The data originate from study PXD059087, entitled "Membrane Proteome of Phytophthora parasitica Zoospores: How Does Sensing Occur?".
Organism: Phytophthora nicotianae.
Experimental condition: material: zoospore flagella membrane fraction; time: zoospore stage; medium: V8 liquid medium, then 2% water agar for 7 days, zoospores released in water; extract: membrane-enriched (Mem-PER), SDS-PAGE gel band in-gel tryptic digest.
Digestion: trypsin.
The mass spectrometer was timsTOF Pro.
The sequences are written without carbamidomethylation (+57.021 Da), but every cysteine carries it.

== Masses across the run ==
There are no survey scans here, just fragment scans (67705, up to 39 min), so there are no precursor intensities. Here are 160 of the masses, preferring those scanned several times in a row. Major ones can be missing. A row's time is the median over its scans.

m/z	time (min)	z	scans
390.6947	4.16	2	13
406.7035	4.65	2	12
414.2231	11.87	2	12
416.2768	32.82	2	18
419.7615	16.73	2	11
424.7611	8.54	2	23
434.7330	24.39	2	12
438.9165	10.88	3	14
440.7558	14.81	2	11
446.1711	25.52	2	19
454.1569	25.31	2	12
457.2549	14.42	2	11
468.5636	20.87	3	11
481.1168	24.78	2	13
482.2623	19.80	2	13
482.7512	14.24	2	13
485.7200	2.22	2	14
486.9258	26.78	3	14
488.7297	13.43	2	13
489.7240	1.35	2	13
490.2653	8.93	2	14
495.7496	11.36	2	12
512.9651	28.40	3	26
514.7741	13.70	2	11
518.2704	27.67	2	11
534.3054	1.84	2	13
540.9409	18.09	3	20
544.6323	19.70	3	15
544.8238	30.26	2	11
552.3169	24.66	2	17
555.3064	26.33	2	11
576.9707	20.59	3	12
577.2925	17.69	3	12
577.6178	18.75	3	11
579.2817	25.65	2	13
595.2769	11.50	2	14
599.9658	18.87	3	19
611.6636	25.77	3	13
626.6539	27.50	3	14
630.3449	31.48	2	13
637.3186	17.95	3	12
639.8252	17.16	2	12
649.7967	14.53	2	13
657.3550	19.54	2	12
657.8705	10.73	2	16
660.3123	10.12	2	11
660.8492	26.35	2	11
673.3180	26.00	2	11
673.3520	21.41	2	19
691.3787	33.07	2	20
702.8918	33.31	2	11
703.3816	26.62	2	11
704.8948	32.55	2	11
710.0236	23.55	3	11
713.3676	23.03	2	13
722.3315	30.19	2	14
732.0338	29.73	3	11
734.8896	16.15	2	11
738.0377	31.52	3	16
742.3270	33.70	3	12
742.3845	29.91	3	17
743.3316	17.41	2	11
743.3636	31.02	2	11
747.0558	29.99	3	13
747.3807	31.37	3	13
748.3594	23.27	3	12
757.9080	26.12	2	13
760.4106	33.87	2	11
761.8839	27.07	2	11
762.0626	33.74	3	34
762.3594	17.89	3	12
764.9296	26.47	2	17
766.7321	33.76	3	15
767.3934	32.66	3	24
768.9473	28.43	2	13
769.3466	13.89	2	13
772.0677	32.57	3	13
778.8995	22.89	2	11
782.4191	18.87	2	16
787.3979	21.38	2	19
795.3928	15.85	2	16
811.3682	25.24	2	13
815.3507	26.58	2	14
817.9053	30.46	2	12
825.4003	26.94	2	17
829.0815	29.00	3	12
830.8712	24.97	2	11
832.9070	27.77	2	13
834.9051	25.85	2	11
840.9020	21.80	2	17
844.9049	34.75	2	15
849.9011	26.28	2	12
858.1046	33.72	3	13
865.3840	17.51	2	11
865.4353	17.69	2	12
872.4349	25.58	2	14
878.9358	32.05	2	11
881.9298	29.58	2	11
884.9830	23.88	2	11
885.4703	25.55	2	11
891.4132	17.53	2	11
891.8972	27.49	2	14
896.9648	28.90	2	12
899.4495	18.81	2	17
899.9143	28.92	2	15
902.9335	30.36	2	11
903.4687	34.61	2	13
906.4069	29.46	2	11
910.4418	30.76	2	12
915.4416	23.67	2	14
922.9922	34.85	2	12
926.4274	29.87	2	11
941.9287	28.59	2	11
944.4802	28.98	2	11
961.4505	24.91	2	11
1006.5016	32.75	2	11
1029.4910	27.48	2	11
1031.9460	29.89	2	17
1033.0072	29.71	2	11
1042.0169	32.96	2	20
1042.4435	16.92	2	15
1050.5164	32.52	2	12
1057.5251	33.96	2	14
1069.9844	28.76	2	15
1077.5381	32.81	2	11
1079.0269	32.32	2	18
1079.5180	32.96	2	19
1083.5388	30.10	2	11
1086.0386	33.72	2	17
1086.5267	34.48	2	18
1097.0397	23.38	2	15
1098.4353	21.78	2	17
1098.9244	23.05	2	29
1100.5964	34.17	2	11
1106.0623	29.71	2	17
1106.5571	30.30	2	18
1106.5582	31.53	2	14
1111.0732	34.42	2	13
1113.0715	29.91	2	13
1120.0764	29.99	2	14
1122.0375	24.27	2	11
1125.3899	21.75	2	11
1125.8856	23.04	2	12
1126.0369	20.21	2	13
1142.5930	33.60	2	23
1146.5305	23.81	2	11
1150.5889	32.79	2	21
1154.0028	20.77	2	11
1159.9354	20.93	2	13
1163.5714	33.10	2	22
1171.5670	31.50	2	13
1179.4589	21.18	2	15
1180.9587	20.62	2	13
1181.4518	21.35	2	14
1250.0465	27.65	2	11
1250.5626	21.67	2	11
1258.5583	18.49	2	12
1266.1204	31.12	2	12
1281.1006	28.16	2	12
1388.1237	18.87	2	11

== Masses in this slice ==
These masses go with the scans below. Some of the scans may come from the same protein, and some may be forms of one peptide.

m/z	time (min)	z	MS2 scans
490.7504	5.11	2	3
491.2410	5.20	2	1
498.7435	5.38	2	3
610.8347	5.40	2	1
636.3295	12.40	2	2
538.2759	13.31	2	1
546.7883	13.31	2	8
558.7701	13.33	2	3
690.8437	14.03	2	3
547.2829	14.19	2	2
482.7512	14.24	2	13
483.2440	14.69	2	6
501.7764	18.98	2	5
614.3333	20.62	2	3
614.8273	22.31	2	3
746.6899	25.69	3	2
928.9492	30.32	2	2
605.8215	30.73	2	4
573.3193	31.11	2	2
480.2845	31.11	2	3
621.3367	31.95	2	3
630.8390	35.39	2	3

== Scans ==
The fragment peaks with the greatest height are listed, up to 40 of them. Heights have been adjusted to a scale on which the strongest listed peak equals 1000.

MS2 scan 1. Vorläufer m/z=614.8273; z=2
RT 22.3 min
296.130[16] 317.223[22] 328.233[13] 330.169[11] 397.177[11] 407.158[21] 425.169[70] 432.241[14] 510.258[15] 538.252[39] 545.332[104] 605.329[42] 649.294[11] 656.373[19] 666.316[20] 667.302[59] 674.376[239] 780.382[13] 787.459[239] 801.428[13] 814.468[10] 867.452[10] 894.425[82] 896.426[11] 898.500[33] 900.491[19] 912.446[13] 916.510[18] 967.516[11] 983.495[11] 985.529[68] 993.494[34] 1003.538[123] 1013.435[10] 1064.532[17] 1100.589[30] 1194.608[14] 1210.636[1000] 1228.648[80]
Rank 1: QPSQ[Deamidated]LELDVAK (99%)
Peaks accounted for: 296.130 = b3-NH3+, 317.223 = y3+, 330.169 = internal SQ[Deamidated]L, 425.169 = b4-NH3+, 432.241 = y4+, 538.252 = b5-NH3+, 545.332 = y5+, 656.373 = y6-H2O+, 666.316 = b6-H2O+, 667.302 = b6-NH3+, 674.376 = y6+, 780.382 = b7-NH3+, 787.459 = y7+, 894.425 = b8-H2O+, 898.500 = y8-H2O+, 912.446 = b8+, 916.510 = y8+, 985.529 = y9-H2O+, 993.494 = b9-H2O+, 1003.538 = y9+, 1064.532 = b10-H2O+, 1100.589 = y10+, 1228.648 = parent+

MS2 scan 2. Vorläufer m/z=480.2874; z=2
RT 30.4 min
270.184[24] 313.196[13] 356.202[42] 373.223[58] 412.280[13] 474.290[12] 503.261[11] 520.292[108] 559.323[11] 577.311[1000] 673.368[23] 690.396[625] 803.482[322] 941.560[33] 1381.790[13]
Rank 1: GVLLGFPTR (99%)
Peaks accounted for: 270.184 = b3+, 356.202 = y3-NH3+, 373.223 = y3+, 503.261 = y4-NH3+, 520.292 = y4+, 577.311 = y5+, 673.368 = y6-NH3+, 690.396 = y6+, 803.482 = y7+

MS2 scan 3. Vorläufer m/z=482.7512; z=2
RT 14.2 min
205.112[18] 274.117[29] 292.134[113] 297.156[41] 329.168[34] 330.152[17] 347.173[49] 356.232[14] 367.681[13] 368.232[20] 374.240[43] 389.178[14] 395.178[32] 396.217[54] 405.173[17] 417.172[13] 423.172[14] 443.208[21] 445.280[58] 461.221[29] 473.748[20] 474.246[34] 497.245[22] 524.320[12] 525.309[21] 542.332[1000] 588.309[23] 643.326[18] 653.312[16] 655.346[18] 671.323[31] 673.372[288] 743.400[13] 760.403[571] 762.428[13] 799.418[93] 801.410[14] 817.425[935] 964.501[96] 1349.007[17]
Rank 1: FGSMPAQVK (99%)
Peaks accounted for: 274.117 = b3-H2O+, 292.134 = b3+, 297.156 = internal PAQ, 356.232 = y3-H2O+, 374.240 = y3+, 395.178 = a4+, 423.172 = b4+, 445.280 = y4+, 473.748 = parent-H2O++, 525.309 = y5-NH3+, 542.332 = y5+, 673.372 = y6+, 760.403 = y7+, 799.418 = y8-H2O+, 817.425 = y8+, 964.501 = parent+

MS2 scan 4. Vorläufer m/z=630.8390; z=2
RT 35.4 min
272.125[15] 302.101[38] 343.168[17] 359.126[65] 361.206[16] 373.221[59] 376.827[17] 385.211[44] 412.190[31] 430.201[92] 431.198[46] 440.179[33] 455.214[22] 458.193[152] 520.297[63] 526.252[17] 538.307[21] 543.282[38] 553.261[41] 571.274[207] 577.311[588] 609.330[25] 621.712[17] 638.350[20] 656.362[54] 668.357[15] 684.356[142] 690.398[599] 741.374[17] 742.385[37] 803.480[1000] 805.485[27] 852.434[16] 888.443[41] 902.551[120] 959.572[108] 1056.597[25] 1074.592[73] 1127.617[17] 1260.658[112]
Relative to scan 2, this peptide measures about 301.10 Da heavier. Shared peaks include that scan's y3+, y4+, y5+, y6+ and y7+. Moved by the same mass: that scan's b3+ to 571.274 (b6+ here).
Rank 1: N[Deamidated]ADGVLLGFPTR (99%)
Peaks accounted for: 272.125 = internal DGV, 302.101 = b3+, 359.126 = b4+, 373.221 = y3+, 385.211 = internal DGVL, 440.179 = b5-H2O+, 458.193 = b5+, 520.297 = y4+, 543.282 = a6+, 553.261 = b6-H2O+, 571.274 = b6+, 577.311 = y5+, 656.362 = a7+, 684.356 = b7+, 690.398 = y6+, 741.374 = b8+, 803.480 = y7+, 888.443 = b9+, 902.551 = y8+, 959.572 = y9+, 1056.597 = y10-H2O+, 1074.592 = y10+, 1127.617 = y11-H2O+, 1260.658 = parent+

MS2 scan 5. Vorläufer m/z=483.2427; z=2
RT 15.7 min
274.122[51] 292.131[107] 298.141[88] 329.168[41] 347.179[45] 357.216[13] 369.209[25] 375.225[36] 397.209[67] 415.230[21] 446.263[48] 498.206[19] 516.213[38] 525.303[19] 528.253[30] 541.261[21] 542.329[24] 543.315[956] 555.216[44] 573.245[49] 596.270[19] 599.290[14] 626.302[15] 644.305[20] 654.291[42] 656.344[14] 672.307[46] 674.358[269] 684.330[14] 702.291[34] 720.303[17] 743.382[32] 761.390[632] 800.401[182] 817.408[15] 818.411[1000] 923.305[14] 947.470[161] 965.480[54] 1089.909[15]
Relative to scan 3, the neutral mass is about 0.98 Da heavier. Recurring here: scan 3's b3+. Moved by the same mass: scan 3's y3+ to 375.225, y4+ to 446.263, y5+ to 543.315, y6+ to 674.358, y7+ to 761.390.
Rank 1: FGSMPAQ[Deamidated]VK (99%)
Peaks accounted for: 274.122 = b3-H2O+, 292.131 = b3+, 298.141 = internal PAQ[Deamidated], 329.168 = y6-NH3++, 357.216 = y3-H2O+, 375.225 = y3+, 397.209 = internal PAQ[Deamidated]V, 446.263 = y4+, 543.315 = y5+, 674.358 = y6+, 702.291 = b7-H2O+, 720.303 = b7+, 743.382 = y7-H2O+, 761.390 = y7+, 800.401 = y8-H2O+, 818.411 = y8+, 965.480 = parent+

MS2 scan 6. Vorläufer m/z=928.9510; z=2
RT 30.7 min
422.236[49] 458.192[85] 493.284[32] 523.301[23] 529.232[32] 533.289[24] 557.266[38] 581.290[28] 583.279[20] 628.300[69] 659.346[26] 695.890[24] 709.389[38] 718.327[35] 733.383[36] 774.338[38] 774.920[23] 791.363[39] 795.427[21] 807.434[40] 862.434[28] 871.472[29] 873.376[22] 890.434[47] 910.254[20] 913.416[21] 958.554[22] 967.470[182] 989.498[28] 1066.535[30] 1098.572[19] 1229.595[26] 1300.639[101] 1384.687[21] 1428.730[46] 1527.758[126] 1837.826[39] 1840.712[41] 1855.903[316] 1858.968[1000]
Rank 1: VDNEVAYVCVTNAAFGK (99%)
Peaks accounted for: 422.236 = y4+, 458.192 = b4+, 493.284 = y5+, 557.266 = b5+, 628.300 = b6+, 774.338 = b7-NH3+, 791.363 = b7+, 807.434 = y8+, 862.434 = a8+, 890.434 = b8+, 967.470 = y9+, 1066.535 = y10+, 1229.595 = y11+, 1300.639 = y12+

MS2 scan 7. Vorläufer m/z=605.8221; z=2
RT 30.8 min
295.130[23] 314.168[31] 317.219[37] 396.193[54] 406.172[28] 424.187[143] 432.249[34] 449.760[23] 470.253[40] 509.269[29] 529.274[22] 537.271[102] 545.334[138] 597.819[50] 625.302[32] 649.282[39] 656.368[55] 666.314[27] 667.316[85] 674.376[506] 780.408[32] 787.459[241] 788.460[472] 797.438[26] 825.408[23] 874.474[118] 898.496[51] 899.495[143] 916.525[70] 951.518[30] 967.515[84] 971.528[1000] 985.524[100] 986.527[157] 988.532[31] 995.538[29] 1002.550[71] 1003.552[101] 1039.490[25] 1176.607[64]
Relative to scan 1, the neutral mass is about 18.01 Da lighter. Shared peaks include scan 1's y3+, y4+, y5+, y6+ and y7+.
Rank 1: [Gln->pyro-Glu]-QPSQLELDVAK (99%)
Peaks accounted for: 317.219 = y3+, 396.193 = a4+, 406.172 = b4-H2O+, 424.187 = b4+, 432.249 = y4+, 537.271 = b5+, 545.334 = y5+, 649.282 = b6-NH3+, 656.368 = y6-H2O+, 666.314 = b6+, 674.376 = y6+, 787.459 = y7+, 898.496 = y8-NH3+, 985.524 = y9-NH3+, 1002.550 = y9+

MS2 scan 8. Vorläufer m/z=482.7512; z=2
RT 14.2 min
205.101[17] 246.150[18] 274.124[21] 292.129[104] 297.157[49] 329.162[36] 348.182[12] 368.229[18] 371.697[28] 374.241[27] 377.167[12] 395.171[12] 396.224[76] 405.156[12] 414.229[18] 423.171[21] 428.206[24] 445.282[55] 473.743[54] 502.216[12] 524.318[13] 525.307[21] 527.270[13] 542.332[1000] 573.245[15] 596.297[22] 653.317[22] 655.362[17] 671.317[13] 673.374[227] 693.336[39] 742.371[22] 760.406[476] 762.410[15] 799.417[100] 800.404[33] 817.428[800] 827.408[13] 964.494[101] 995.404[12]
The same precursor as scan 3 and at about the same time. Shared peaks include that scan's b3+, b4+, y3+, y4+, y5+, y6+, y7+ and y8+.
Rank 1: FGSMPAQVK (99%)
Peaks accounted for: 205.101 = b2+, 274.124 = b3-H2O+, 292.129 = b3+, 297.157 = internal PAQ, 371.697 = y7-H2O++, 374.241 = y3+, 396.224 = internal PAQV, 405.156 = b4-H2O+, 423.171 = b4+, 445.282 = y4+, 473.743 = parent-H2O++, 502.216 = b5-H2O+, 525.307 = y5-NH3+, 542.332 = y5+, 573.245 = b6-H2O+, 673.374 = y6+, 760.406 = y7+, 799.417 = y8-H2O+, 800.404 = y8-NH3+, 817.428 = y8+, 964.494 = parent+

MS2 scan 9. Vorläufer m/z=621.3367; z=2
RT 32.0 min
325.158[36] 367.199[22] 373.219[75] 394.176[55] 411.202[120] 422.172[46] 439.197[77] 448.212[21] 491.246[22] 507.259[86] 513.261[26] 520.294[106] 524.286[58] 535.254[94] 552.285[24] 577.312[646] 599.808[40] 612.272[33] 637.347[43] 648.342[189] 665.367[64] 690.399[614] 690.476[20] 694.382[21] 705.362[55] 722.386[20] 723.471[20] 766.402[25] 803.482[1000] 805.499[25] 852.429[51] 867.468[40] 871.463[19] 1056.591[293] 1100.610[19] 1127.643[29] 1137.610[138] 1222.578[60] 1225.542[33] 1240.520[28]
Compared with scan 4, the neutral mass is about 19.00 Da lighter. Shared peaks include scan 4's y3+, y4+, y5+, y6+ and y7+. Moved by the same mass: that scan's b5+ to 439.197, b7+ to 665.367, b8+ to 722.386.
Rank 1: NAD[Dehydrated]GVLLGFPTR (85%)
Peaks accounted for: 367.199 = internal D[Dehydrated]GVL, 373.219 = y3+, 411.202 = a5+, 422.172 = b5-NH3+, 439.197 = b5+, 520.294 = y4+, 524.286 = a6+, 535.254 = b6-NH3+, 552.285 = b6+, 577.312 = y5+, 648.342 = b7-NH3+, 665.367 = b7+, 690.399 = y6+, 705.362 = b8-NH3+, 722.386 = b8+, 803.482 = y7+, 852.429 = b9-NH3+, 1056.591 = y10+, 1127.643 = y11+

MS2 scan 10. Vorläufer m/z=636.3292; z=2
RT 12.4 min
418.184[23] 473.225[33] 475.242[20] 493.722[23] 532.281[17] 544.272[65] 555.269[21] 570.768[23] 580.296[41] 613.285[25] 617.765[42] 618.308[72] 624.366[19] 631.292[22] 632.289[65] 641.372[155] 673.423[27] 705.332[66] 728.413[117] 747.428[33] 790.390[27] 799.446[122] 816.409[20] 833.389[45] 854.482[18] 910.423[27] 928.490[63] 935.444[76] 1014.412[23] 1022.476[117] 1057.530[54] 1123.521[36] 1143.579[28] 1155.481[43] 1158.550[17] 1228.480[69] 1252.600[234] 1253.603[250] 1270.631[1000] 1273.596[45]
Rank 1: LTEEASPGIQAR (90%)
Peaks accounted for: 473.225 = b4+, 544.272 = b5+, 613.285 = b6-H2O+, 631.292 = b6+, 641.372 = y6+, 728.413 = y7+, 799.446 = y8+, 928.490 = y9+, 1057.530 = y10+

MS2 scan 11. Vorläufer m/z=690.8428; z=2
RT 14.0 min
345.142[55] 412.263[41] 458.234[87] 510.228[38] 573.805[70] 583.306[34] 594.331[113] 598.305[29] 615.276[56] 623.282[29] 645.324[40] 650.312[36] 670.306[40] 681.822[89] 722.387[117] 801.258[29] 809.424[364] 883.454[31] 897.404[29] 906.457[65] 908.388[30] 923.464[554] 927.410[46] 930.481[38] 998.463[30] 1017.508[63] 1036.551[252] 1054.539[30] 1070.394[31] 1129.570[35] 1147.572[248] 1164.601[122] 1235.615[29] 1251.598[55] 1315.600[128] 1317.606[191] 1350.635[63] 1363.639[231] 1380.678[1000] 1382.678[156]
Rank 1: TDQLNSQSAAFAK (99%)
Peaks accounted for: 345.142 = b3+, 458.234 = b4+, 573.805 = y11-H2O++, 594.331 = y6+, 722.387 = y7+, 809.424 = y8+, 923.464 = y9+, 927.410 = b9-H2O+, 998.463 = b10-H2O+, 1036.551 = y10+, 1147.572 = y11-NH3+, 1164.601 = y11+, 1380.678 = parent+

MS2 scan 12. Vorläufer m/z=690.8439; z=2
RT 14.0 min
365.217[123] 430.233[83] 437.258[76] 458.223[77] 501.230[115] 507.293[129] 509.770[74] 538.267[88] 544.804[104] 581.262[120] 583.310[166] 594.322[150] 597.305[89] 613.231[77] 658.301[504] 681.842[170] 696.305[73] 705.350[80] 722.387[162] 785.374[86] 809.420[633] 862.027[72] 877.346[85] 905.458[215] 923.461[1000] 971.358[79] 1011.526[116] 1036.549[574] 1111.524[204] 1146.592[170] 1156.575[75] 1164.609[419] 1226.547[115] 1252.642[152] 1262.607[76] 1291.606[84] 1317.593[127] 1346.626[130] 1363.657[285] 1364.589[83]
Same precursor as scan 11 and at about the same time. Recurring here: scan 11's b4+, y6+, y7+, y8+, y9+, y10+ and y11+.
Rank 1: TDQLNSQSAAFAK (99%)
Peaks accounted for: 365.217 = y3+, 430.233 = a4+, 458.223 = b4+, 507.293 = y5+, 509.770 = y10-H2O++, 594.322 = y6+, 681.842 = parent-H2O++, 705.350 = y7-NH3+, 722.387 = y7+, 809.420 = y8+, 905.458 = y9-H2O+, 923.461 = y9+, 1036.549 = y10+, 1146.592 = y11-H2O+, 1164.609 = y11+, 1262.607 = y12-NH3+

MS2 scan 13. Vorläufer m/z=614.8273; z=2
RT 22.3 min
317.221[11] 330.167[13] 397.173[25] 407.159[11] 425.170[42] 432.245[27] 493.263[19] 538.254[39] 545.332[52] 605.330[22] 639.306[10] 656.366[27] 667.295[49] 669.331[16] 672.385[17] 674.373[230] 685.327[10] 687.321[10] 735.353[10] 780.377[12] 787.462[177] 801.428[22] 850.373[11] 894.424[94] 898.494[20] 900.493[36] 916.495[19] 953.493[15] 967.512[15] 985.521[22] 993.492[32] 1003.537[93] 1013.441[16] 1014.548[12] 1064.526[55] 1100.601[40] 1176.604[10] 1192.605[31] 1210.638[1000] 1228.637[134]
The same precursor as scan 1 and at about the same time. Recurring here: that scan's y3+, y4+, y5+, y6+, y7+, y8+, y9+ and y10+.
Rank 1: QPSQ[Deamidated]LELDVAK (99%)
Peaks accounted for: 317.221 = y3+, 330.167 = internal SQ[Deamidated]L, 425.170 = b4-NH3+, 432.245 = y4+, 493.263 = y9-H2O++, 538.254 = b5-NH3+, 545.332 = y5+, 656.366 = y6-H2O+, 667.295 = b6-NH3+, 674.373 = y6+, 780.377 = b7-NH3+, 787.462 = y7+, 894.424 = b8-H2O+, 898.494 = y8-H2O+, 916.495 = y8+, 985.521 = y9-H2O+, 993.492 = b9-H2O+, 1003.537 = y9+, 1064.526 = b10-H2O+, 1100.601 = y10+

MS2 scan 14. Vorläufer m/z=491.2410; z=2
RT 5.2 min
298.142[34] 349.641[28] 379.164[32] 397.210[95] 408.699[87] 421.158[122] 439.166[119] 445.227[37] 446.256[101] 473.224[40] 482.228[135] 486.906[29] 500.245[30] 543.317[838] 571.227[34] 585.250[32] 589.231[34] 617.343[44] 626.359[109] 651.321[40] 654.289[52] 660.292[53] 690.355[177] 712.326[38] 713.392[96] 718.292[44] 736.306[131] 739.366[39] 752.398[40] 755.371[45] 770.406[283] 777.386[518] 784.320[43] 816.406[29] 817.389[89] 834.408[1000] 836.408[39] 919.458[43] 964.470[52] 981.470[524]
Relative to scan 5, the neutral mass is about 16.00 Da heavier. The peaks in common include scan 5's y5+. Shifted by that mass: scan 5's b7+ to 736.306, y6+ to 690.355, y7+ to 777.386, y8+ to 834.408.
Rank 1: FGSM[Oxidation]PAQ[Deamidated]VK (95%)
Peaks accounted for: 298.142 = internal PAQ[Deamidated], 397.210 = internal PAQ[Deamidated]V, 408.699 = y8-H2O++, 421.158 = b4-H2O+, 439.166 = b4+, 543.317 = y5+, 626.359 = y6-CH4SO+, 690.355 = y6+, 713.392 = y7-CH4SO+, 718.292 = b7-H2O+, 736.306 = b7+, 770.406 = y8-CH4SO+, 777.386 = y7+, 816.406 = y8-H2O+, 817.389 = y8-NH3+, 834.408 = y8+

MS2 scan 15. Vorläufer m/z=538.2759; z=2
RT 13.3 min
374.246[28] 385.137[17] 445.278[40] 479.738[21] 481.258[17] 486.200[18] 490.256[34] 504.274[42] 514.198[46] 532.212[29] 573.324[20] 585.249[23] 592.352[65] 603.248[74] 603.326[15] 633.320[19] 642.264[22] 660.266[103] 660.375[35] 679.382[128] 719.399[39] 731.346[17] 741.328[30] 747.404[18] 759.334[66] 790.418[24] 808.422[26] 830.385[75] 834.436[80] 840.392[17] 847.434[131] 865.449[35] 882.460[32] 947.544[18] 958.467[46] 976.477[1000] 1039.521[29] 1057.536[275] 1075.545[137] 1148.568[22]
Rank 1: VQ[Ammonia-loss]GESFAGVAK (75%)
Peaks accounted for: 374.246 = y4+, 385.137 = internal Q[Ammonia-loss]GES, 445.278 = y5+, 479.738 = y10-H2O++, 592.352 = y6+, 679.382 = y7+, 741.328 = b8-H2O+, 759.334 = b8+, 790.418 = y8-H2O+, 808.422 = y8+, 840.392 = b9-H2O+, 847.434 = y9-H2O+, 865.449 = y9+, 958.467 = y10-H2O+, 976.477 = y10+, 1075.545 = parent+

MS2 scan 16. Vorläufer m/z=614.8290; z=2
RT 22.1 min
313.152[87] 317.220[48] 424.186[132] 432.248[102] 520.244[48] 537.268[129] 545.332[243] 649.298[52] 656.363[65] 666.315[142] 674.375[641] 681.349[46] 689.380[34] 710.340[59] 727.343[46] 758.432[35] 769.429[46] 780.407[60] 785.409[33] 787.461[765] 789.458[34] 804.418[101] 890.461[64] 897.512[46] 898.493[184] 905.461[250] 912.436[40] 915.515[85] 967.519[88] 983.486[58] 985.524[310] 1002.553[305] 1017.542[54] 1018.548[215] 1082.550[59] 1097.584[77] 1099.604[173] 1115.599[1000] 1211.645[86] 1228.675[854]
Same precursor as scan 1 and at about the same time. A modification may sit on another residue here, which would move the fragments between the two sites. The peaks in common include scan 1's b8+, y3+, y4+, y5+, y6+ and y7+.
Rank 1: Q[Deamidated]PSQLELDVAK (90%); QPSQLELDVAK selected as M+1 (10%)
A deamidated peptide is hard to tell from a heavier isotope of the unmodified one.
Peaks accounted for (best match): 313.152 = internal PSQ, 317.220 = y3+, 424.186 = b4-H2O+, 432.248 = y4+, 537.268 = b5-H2O+, 545.332 = y5+, 656.363 = y6-H2O+, 666.315 = b6-H2O+, 674.375 = y6+, 787.461 = y7+, 897.512 = y8-H2O+, 898.493 = y8-NH3+, 912.436 = b8+, 915.515 = y8+, 985.524 = y9-NH3+, 1002.553 = y9+, 1082.550 = b10+, 1099.604 = y10+

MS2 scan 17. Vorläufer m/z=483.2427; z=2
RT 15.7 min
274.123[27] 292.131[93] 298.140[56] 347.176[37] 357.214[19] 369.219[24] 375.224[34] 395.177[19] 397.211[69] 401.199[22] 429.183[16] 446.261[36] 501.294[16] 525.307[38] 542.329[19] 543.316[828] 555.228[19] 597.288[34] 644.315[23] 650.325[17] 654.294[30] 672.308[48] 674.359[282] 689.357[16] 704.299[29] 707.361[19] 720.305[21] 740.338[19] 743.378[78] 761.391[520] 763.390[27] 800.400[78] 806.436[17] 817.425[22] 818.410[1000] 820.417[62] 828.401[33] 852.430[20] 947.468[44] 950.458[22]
The same precursor as scan 5 and at about the same time. Recurring here: scan 5's b3+, b7+, y3+, y4+, y5+, y6+, y7+ and y8+.
Rank 1: FGSMPAQ[Deamidated]VK (98%)
Peaks accounted for: 274.123 = b3-H2O+, 292.131 = b3+, 298.140 = internal PAQ[Deamidated], 357.214 = y3-H2O+, 375.224 = y3+, 397.211 = internal PAQ[Deamidated]V, 401.199 = y8-NH3++, 429.183 = internal MPAQ[Deamidated], 446.261 = y4+, 543.316 = y5+, 674.359 = y6+, 720.305 = b7+, 743.378 = y7-H2O+, 761.391 = y7+, 800.400 = y8-H2O+, 818.410 = y8+

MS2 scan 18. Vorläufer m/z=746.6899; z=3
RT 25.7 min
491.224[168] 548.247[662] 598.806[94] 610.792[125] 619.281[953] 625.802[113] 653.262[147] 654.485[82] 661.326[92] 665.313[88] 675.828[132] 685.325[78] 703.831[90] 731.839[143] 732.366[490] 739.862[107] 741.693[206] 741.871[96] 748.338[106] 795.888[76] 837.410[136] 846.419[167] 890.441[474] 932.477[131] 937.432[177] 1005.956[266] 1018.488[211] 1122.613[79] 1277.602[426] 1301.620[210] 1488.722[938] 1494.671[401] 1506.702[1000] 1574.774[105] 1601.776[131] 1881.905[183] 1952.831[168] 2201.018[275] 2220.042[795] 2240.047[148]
Rank 1: NLEEIHGGSPWGAGTIAGGDGSR (90%)
Peaks accounted for: 491.224 = y5+, 548.247 = y6+, 610.792 = b11++, 619.281 = y7+, 732.366 = y8+, 837.410 = b17-NH3++, 890.441 = y10+, 937.432 = b9+, 1005.956 = y21++, 1018.488 = y12+, 1277.602 = b12+, 1301.620 = y14+, 1506.702 = b15+, 1601.776 = b16-H2O+, 1881.905 = y20+

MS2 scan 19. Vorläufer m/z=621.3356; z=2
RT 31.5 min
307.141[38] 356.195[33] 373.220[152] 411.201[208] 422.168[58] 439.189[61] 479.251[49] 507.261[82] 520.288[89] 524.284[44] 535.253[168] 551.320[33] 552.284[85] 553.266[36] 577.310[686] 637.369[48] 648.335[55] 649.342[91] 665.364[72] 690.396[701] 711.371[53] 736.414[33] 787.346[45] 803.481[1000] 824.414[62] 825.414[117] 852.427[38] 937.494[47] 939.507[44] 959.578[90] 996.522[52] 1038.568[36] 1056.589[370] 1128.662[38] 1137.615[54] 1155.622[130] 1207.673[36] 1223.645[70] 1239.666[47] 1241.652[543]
Same precursor as scan 9 and at about the same time. The peaks in common include that scan's b6+, b7+, y3+, y4+, y5+, y6+, y7+ and y10+.
Rank 1: NAD[Dehydrated]GVLLGFPTR (90%)
Peaks accounted for: 356.195 = y3-NH3+, 373.220 = y3+, 411.201 = a5+, 422.168 = b5-NH3+, 439.189 = b5+, 520.288 = y4+, 524.284 = a6+, 535.253 = b6-NH3+, 552.284 = b6+, 577.310 = y5+, 637.369 = a7+, 648.335 = b7-NH3+, 665.364 = b7+, 690.396 = y6+, 803.481 = y7+, 852.427 = b9-NH3+, 959.578 = y9+, 1038.568 = y10-H2O+, 1056.589 = y10+

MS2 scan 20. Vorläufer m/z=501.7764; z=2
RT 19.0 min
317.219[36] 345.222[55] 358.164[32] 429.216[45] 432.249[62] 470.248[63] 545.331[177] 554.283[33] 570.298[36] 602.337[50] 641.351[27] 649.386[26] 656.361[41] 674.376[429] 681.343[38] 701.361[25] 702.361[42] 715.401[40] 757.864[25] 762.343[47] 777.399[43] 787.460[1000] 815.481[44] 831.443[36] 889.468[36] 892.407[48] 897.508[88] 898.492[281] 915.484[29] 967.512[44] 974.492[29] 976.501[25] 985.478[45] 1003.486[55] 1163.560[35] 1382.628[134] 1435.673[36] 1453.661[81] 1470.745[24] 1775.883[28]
Compared with scan 7, the neutral mass is about 208.09 Da lighter. Recurring here: scan 7's y3+, y4+, y5+, y6+ and y7+.
Rank 1: SQLELDVAK (99%)
Peaks accounted for: 317.219 = y3+, 358.164 = internal ELD, 432.249 = y4+, 545.331 = y5+, 554.283 = b5-NH3+, 656.361 = y6-H2O+, 674.376 = y6+, 787.460 = y7+, 897.508 = y8-H2O+, 898.492 = y8-NH3+

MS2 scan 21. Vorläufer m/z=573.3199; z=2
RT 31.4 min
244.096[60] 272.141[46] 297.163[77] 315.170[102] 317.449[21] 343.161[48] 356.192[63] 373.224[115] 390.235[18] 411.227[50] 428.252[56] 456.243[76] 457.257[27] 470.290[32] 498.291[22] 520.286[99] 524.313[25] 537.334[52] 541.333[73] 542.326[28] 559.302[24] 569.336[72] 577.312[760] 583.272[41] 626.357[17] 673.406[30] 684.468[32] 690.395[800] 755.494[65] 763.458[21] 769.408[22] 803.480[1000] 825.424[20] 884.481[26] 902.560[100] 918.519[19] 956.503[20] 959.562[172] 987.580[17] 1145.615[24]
Against scan 2, this peptide measures about 186.06 Da heavier. Shared peaks include that scan's y3+, y4+, y5+, y6+ and y7+. Shifted by that mass: that scan's b3+ to 456.243 (b5+ here).
Rank 1: ADGVLLGFPTR (99%)
Peaks accounted for: 244.096 = b3+, 315.170 = a4+, 343.161 = b4+, 356.192 = y3-NH3+, 373.224 = y3+, 428.252 = a5+, 456.243 = b5+, 520.286 = y4+, 541.333 = a6+, 559.302 = y5-H2O+, 569.336 = b6+, 577.312 = y5+, 626.357 = b7+, 690.395 = y6+, 803.480 = y7+, 902.560 = y8+, 959.562 = y9+

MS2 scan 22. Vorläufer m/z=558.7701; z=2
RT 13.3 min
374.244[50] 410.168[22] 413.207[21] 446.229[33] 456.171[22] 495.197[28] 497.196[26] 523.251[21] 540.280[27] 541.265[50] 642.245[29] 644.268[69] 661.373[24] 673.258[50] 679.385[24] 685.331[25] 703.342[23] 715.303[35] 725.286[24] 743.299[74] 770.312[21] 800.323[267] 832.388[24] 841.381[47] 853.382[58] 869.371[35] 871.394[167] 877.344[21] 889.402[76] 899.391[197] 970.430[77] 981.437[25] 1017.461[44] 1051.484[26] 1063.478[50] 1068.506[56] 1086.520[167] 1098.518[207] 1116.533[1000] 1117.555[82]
Rank 1: VQGESFAGVAK plus an aluminium ion in place of three protons (+23.958 Da), site not determined (90%)
Peaks accounted for: 374.244 = y4+, 661.373 = y7-H2O+, 679.385 = y7+, 715.303 = a7+, 725.286 = b7-H2O+, 743.299 = b7+, 800.323 = b8+, 832.388 = y8+, 871.394 = y9-H2O+, 889.402 = y9+, 899.391 = b9+, 970.430 = b10+, 1017.461 = y10+, 1116.533 = parent+

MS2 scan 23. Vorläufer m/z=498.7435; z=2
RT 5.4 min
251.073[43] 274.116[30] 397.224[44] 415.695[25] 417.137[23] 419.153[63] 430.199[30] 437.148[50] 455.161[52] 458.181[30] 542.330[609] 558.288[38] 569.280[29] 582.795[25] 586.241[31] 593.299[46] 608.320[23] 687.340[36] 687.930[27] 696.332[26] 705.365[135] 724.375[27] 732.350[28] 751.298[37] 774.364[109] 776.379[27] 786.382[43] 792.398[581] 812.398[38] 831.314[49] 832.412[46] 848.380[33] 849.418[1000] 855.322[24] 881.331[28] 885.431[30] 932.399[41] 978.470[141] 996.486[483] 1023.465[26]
Compared with scan 3, this peptide measures about 31.98 Da heavier. The peaks in common include that scan's y5+. Moved by the same mass: scan 3's b4+ to 455.161, y6+ to 705.365, y7+ to 792.398, y8+ to 849.418.
Rank 1: FGSM[Dioxidation]PAQVK (90%)
Peaks accounted for: 251.073 = internal SM[Dioxidation], 274.116 = b3-H2O+, 437.148 = b4-H2O+, 455.161 = b4+, 542.330 = y5+, 705.365 = y6+, 751.298 = b7+, 792.398 = y7+, 849.418 = y8+, 996.486 = parent+

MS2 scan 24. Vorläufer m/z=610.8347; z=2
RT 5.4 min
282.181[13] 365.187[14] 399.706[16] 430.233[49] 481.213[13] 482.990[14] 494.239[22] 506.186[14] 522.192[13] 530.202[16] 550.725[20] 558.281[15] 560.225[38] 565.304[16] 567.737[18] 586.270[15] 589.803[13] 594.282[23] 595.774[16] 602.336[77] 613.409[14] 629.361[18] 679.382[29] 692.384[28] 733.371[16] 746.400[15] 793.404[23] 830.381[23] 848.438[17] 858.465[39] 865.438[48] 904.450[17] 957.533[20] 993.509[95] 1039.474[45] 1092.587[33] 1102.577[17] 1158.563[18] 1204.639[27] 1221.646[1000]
Relative to scan 22, this peptide measures about 104.13 Da heavier. Recurring here: that scan's y7+. Shifted by that mass: that scan's b8+ to 904.450 (b9+ here), y9+ to 993.509 (y10+ here).
Rank 1: KVQGESFAGVAK (75%)
Peaks accounted for: 602.336 = parent-NH3++, 679.382 = y7+, 865.438 = y9+, 904.450 = b9+, 993.509 = y10+, 1092.587 = y11+

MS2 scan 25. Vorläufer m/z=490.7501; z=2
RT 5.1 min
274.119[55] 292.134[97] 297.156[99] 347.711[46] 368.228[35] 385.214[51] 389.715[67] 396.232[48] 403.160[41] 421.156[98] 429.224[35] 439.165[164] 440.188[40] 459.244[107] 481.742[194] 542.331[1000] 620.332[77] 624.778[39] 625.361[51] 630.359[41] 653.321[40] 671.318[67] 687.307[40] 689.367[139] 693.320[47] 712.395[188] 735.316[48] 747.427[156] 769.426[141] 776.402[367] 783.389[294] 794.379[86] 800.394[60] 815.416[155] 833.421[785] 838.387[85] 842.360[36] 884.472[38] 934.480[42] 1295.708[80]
Against scan 14, the neutral mass is about 0.98 Da lighter. Recurring here: that scan's b4+. Moved by the same mass: scan 14's b7+ to 735.316, y5+ to 542.331, y6+ to 689.367, y7+ to 776.402, y8+ to 833.421.
Rank 1: FGSM[Oxidation]PAQVK (99%)
Peaks accounted for: 274.119 = b3-H2O+, 297.156 = internal PAQ, 421.156 = b4-H2O+, 439.165 = b4+, 481.742 = parent-H2O++, 542.331 = y5+, 671.318 = b7-CH4SO+, 689.367 = y6+, 735.316 = b7+, 769.426 = y8-CH4SO+, 776.402 = y7+, 815.416 = y8-H2O+, 833.421 = y8+

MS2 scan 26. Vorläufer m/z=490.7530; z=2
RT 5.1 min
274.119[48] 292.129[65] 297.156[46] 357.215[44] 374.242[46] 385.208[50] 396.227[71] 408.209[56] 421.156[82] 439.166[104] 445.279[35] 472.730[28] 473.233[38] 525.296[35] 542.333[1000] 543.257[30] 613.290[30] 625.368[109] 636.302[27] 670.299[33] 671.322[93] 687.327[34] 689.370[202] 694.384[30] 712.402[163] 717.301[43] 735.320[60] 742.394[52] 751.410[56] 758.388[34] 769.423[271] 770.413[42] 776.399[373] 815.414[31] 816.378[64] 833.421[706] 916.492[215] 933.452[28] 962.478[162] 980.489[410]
Same precursor as scan 25 and at about the same time. The peaks in common include scan 25's b4+, b7+, y5+, y6+, y7+ and y8+.
Rank 1: FGSM[Oxidation]PAQVK (99%)
Peaks accounted for: 274.119 = b3-H2O+, 292.129 = b3+, 297.156 = internal PAQ, 357.215 = y3-NH3+, 374.242 = y3+, 396.227 = internal PAQV, 408.209 = y8-H2O++, 421.156 = b4-H2O+, 439.166 = b4+, 445.279 = y4+, 542.333 = y5+, 543.257 = b6-CH4SO+, 625.368 = y6-CH4SO+, 671.322 = b7-CH4SO+, 689.370 = y6+, 712.402 = y7-CH4SO+, 717.301 = b7-H2O+, 735.320 = b7+, 758.388 = y7-H2O+, 769.423 = y8-CH4SO+, 776.399 = y7+, 815.414 = y8-H2O+, 816.378 = b8-H2O+, 833.421 = y8+, 980.489 = parent+

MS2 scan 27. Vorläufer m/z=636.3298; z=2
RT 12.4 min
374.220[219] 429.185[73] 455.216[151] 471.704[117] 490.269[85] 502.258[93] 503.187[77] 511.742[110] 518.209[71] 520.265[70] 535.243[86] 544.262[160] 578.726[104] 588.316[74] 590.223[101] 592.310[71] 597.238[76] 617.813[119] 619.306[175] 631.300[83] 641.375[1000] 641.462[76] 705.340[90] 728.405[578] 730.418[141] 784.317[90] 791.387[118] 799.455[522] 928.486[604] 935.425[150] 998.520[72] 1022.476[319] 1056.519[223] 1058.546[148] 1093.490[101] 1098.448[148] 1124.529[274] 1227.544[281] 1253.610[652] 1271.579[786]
Same precursor as scan 10 and at about the same time. The peaks in common include scan 10's b5+, b6+, y6+, y7+, y8+ and y9+.
Rank 1: LTEEASPGIQAR (90%)
Peaks accounted for: 374.220 = y3+, 455.216 = b4-H2O+, 520.265 = y10-H2O++, 544.262 = b5+, 631.300 = b6+, 641.375 = y6+, 728.405 = y7+, 799.455 = y8+, 928.486 = y9+

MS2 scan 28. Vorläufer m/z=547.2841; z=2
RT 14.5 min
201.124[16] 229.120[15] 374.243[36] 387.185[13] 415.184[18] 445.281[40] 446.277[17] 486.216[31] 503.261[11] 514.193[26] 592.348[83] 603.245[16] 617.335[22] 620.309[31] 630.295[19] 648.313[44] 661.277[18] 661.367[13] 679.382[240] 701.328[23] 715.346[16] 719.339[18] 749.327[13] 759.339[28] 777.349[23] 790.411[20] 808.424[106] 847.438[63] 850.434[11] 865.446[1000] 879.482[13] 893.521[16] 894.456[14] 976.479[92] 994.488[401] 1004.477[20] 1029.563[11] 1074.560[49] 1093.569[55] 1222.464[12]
Against scan 22, the neutral mass is about 22.97 Da lighter. Shared peaks include scan 22's y4+ and y7+. Shifted by that mass: that scan's b8+ to 777.349, y10+ to 994.488.
Rank 1: VQ[Deamidated]GESFAGVAK (99%)
Peaks accounted for: 201.124 = a2+, 229.120 = b2+, 374.243 = y4+, 415.184 = b4+, 445.281 = y5+, 592.348 = y6+, 661.367 = y7-H2O+, 679.382 = y7+, 759.339 = b8-H2O+, 777.349 = b8+, 790.411 = y8-H2O+, 808.424 = y8+, 847.438 = y9-H2O+, 865.446 = y9+, 976.479 = y10-H2O+, 994.488 = y10+

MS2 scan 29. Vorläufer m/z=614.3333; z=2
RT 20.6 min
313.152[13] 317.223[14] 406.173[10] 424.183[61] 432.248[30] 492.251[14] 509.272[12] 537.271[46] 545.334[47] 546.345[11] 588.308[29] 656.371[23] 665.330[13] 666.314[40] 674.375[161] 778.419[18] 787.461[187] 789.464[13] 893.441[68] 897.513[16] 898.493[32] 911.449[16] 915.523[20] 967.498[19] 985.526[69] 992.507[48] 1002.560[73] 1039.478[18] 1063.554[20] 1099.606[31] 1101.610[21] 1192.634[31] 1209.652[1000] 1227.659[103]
Relative to scan 1, this peptide measures about 0.99 Da lighter. The peaks in common include scan 1's y3+, y4+, y5+, y6+ and y7+. Moved by the same mass: scan 1's b8+ to 911.449, y8+ to 915.523, y9+ to 1002.560, y10+ to 1099.606.
Rank 1: QPSQLELDVAK (99%)
Peaks accounted for: 313.152 = b3+, 317.223 = y3+, 424.183 = b4-NH3+, 432.248 = y4+, 537.271 = b5-NH3+, 545.334 = y5+, 656.371 = y6-H2O+, 665.330 = b6-H2O+, 666.314 = b6-NH3+, 674.375 = y6+, 778.419 = b7-H2O+, 787.461 = y7+, 893.441 = b8-H2O+, 897.513 = y8-H2O+, 898.493 = y8-NH3+, 911.449 = b8+, 915.523 = y8+, 985.526 = y9-NH3+, 992.507 = b9-H2O+, 1002.560 = y9+, 1063.554 = b10-H2O+, 1099.606 = y10+, 1227.659 = parent+

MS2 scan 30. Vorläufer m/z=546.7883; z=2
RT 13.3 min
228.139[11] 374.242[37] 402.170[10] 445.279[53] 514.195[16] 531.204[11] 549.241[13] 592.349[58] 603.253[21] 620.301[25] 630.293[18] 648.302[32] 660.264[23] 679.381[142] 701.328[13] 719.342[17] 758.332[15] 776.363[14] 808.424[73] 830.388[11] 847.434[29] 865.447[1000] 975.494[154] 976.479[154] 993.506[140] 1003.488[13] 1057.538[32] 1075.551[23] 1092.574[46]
Relative to scan 28, the neutral mass is about 0.99 Da lighter. The peaks in common include scan 28's y4+, y5+, y6+, y7+, y8+ and y9+. Moved by the same mass: that scan's b8+ to 776.363, y10+ to 993.506.
Rank 1: VQGESFAGVAK (99%)
Peaks accounted for: 374.242 = y4+, 445.279 = y5+, 592.349 = y6+, 630.293 = b6-H2O+, 648.302 = b6+, 679.381 = y7+, 701.328 = b7-H2O+, 719.342 = b7+, 776.363 = b8+, 808.424 = y8+, 847.434 = y9-H2O+, 865.447 = y9+, 975.494 = y10-H2O+, 976.479 = y10-NH3+, 993.506 = y10+, 1092.574 = parent+

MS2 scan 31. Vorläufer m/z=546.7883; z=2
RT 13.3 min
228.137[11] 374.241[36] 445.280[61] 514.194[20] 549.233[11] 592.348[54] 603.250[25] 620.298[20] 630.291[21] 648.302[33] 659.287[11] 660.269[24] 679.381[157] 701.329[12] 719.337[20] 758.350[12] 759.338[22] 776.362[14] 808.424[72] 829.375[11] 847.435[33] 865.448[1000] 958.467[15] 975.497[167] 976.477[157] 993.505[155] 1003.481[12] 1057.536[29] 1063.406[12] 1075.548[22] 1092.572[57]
Same precursor as scan 30 and at about the same time. The peaks in common include scan 30's b8+, y4+, y5+, y6+, y7+, y8+, y9+ and y10+.
Rank 1: VQGESFAGVAK (99%)
Peaks accounted for: 228.137 = b2+, 374.241 = y4+, 445.280 = y5+, 592.348 = y6+, 630.291 = b6-H2O+, 648.302 = b6+, 679.381 = y7+, 701.329 = b7-H2O+, 719.337 = b7+, 758.350 = b8-H2O+, 759.338 = b8-NH3+, 776.362 = b8+, 808.424 = y8+, 847.435 = y9-H2O+, 865.448 = y9+, 975.497 = y10-H2O+, 976.477 = y10-NH3+, 993.505 = y10+, 1092.572 = parent+

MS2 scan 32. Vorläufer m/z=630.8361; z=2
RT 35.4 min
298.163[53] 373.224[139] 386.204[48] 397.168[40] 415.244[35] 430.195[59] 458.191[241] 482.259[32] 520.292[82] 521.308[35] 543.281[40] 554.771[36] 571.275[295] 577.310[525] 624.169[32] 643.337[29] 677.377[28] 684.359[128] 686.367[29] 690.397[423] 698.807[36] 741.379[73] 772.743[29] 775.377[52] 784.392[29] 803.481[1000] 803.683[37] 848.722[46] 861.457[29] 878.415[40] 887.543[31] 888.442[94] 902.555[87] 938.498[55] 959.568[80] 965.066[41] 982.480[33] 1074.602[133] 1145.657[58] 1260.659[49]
Same precursor as scan 4 and at about the same time. Shared peaks include that scan's y3+, y4+, y5+, y6+, y7+, y8+, y9+ and y10+.
Rank 1: N[Deamidated]ADGVLLGFPTR (98%)
Peaks accounted for: 373.224 = y3+, 430.195 = a5+, 458.191 = b5+, 520.292 = y4+, 543.281 = a6+, 571.275 = b6+, 577.310 = y5+, 684.359 = b7+, 690.397 = y6+, 741.379 = b8+, 803.481 = y7+, 888.442 = b9+, 902.555 = y8+, 959.568 = y9+, 1074.602 = y10+, 1260.659 = parent+

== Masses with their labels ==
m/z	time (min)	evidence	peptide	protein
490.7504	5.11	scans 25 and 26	FGSM[Oxidation]PAQVK	Flavoprotein YCP4 (A0A0W8D2L9)
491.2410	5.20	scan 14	FGSM[Oxidation]PAQ[Deamidated]VK	Flavoprotein YCP4 (A0A0W8D2L9)
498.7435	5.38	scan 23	FGSM[Dioxidation]PAQVK	Flavoprotein YCP4 (A0A0W8D2L9)
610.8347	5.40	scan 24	KVQGESFAGVAK (uncertain)	Flavoprotein YCP4 (A0A0W8D2L9), if the peptide is right
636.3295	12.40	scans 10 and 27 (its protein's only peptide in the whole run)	LTEEASPGIQAR	aspartate kinase (W2K4E0) (rests on one peptide)
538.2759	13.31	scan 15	VQ[Ammonia-loss]GESFAGVAK (uncertain)	Flavoprotein YCP4 (A0A0W8D2L9), if the peptide is right
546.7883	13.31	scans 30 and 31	VQGESFAGVAK	Flavoprotein YCP4 (A0A0W8D2L9)
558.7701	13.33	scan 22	VQGESFAGVAK + an aluminium ion in place of three protons (+23.958 Da) (site open)	Flavoprotein YCP4 (A0A0W8D2L9)
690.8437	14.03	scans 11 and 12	TDQLNSQSAAFAK	V-SNARE coiled-coil homology domain-containing protein (W2KP59)
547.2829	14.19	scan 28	VQ[Deamidated]GESFAGVAK	Flavoprotein YCP4 (A0A0W8D2L9)
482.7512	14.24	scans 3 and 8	FGSMPAQVK	Flavoprotein YCP4 (A0A0W8D2L9)
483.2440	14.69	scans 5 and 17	FGSMPAQ[Deamidated]VK	Flavoprotein YCP4 (A0A0W8D2L9)
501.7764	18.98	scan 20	SQLELDVAK	Flavoprotein YCP4 (A0A0W8D2L9)
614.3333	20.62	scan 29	QPSQLELDVAK	Flavoprotein YCP4 (A0A0W8D2L9)
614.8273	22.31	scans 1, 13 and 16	QPSQ[Deamidated]LELDVAK	Flavoprotein YCP4 (A0A0W8D2L9)
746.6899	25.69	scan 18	NLEEIHGGSPWGAGTIAGGDGSR	Flavoprotein YCP4 (A0A0W8D2L9)
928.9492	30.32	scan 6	VDNEVAYVCVTNAAFGK	V-SNARE coiled-coil homology domain-containing protein (W2KP59)
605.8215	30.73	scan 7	[Gln->pyro-Glu]-QPSQLELDVAK	Flavoprotein YCP4 (A0A0W8D2L9)
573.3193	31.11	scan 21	ADGVLLGFPTR	Flavoprotein YCP4 (A0A0W8D2L9)
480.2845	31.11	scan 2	GVLLGFPTR	Flavoprotein YCP4 (A0A0W8D2L9)
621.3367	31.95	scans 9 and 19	NAD[Dehydrated]GVLLGFPTR	Flavoprotein YCP4 (A0A0W8D2L9)
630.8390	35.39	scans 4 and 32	N[Deamidated]ADGVLLGFPTR	Flavoprotein YCP4 (A0A0W8D2L9)

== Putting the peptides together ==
- Scans 1, 2, 3, 4, 5, 7, 8, 9, 13, 14, 16, 17, 18, 19, 20, 21, 22, 23, 25, 26, 28, 29, 30, 31 and 32: 8 peptides of Flavoprotein YCP4 (AM587_10016626, A0A0W8D2L9). These scans cover residues 728-748 and 811-855 of its 859 residues. Scans 15 and 24 may belong here too.
- Scans 6, 11 and 12: 2 peptides of V-SNARE coiled-coil homology domain-containing protein (L914_13843, W2KP59). These scans cover residues 58-74 and 164-176 of its 221 residues.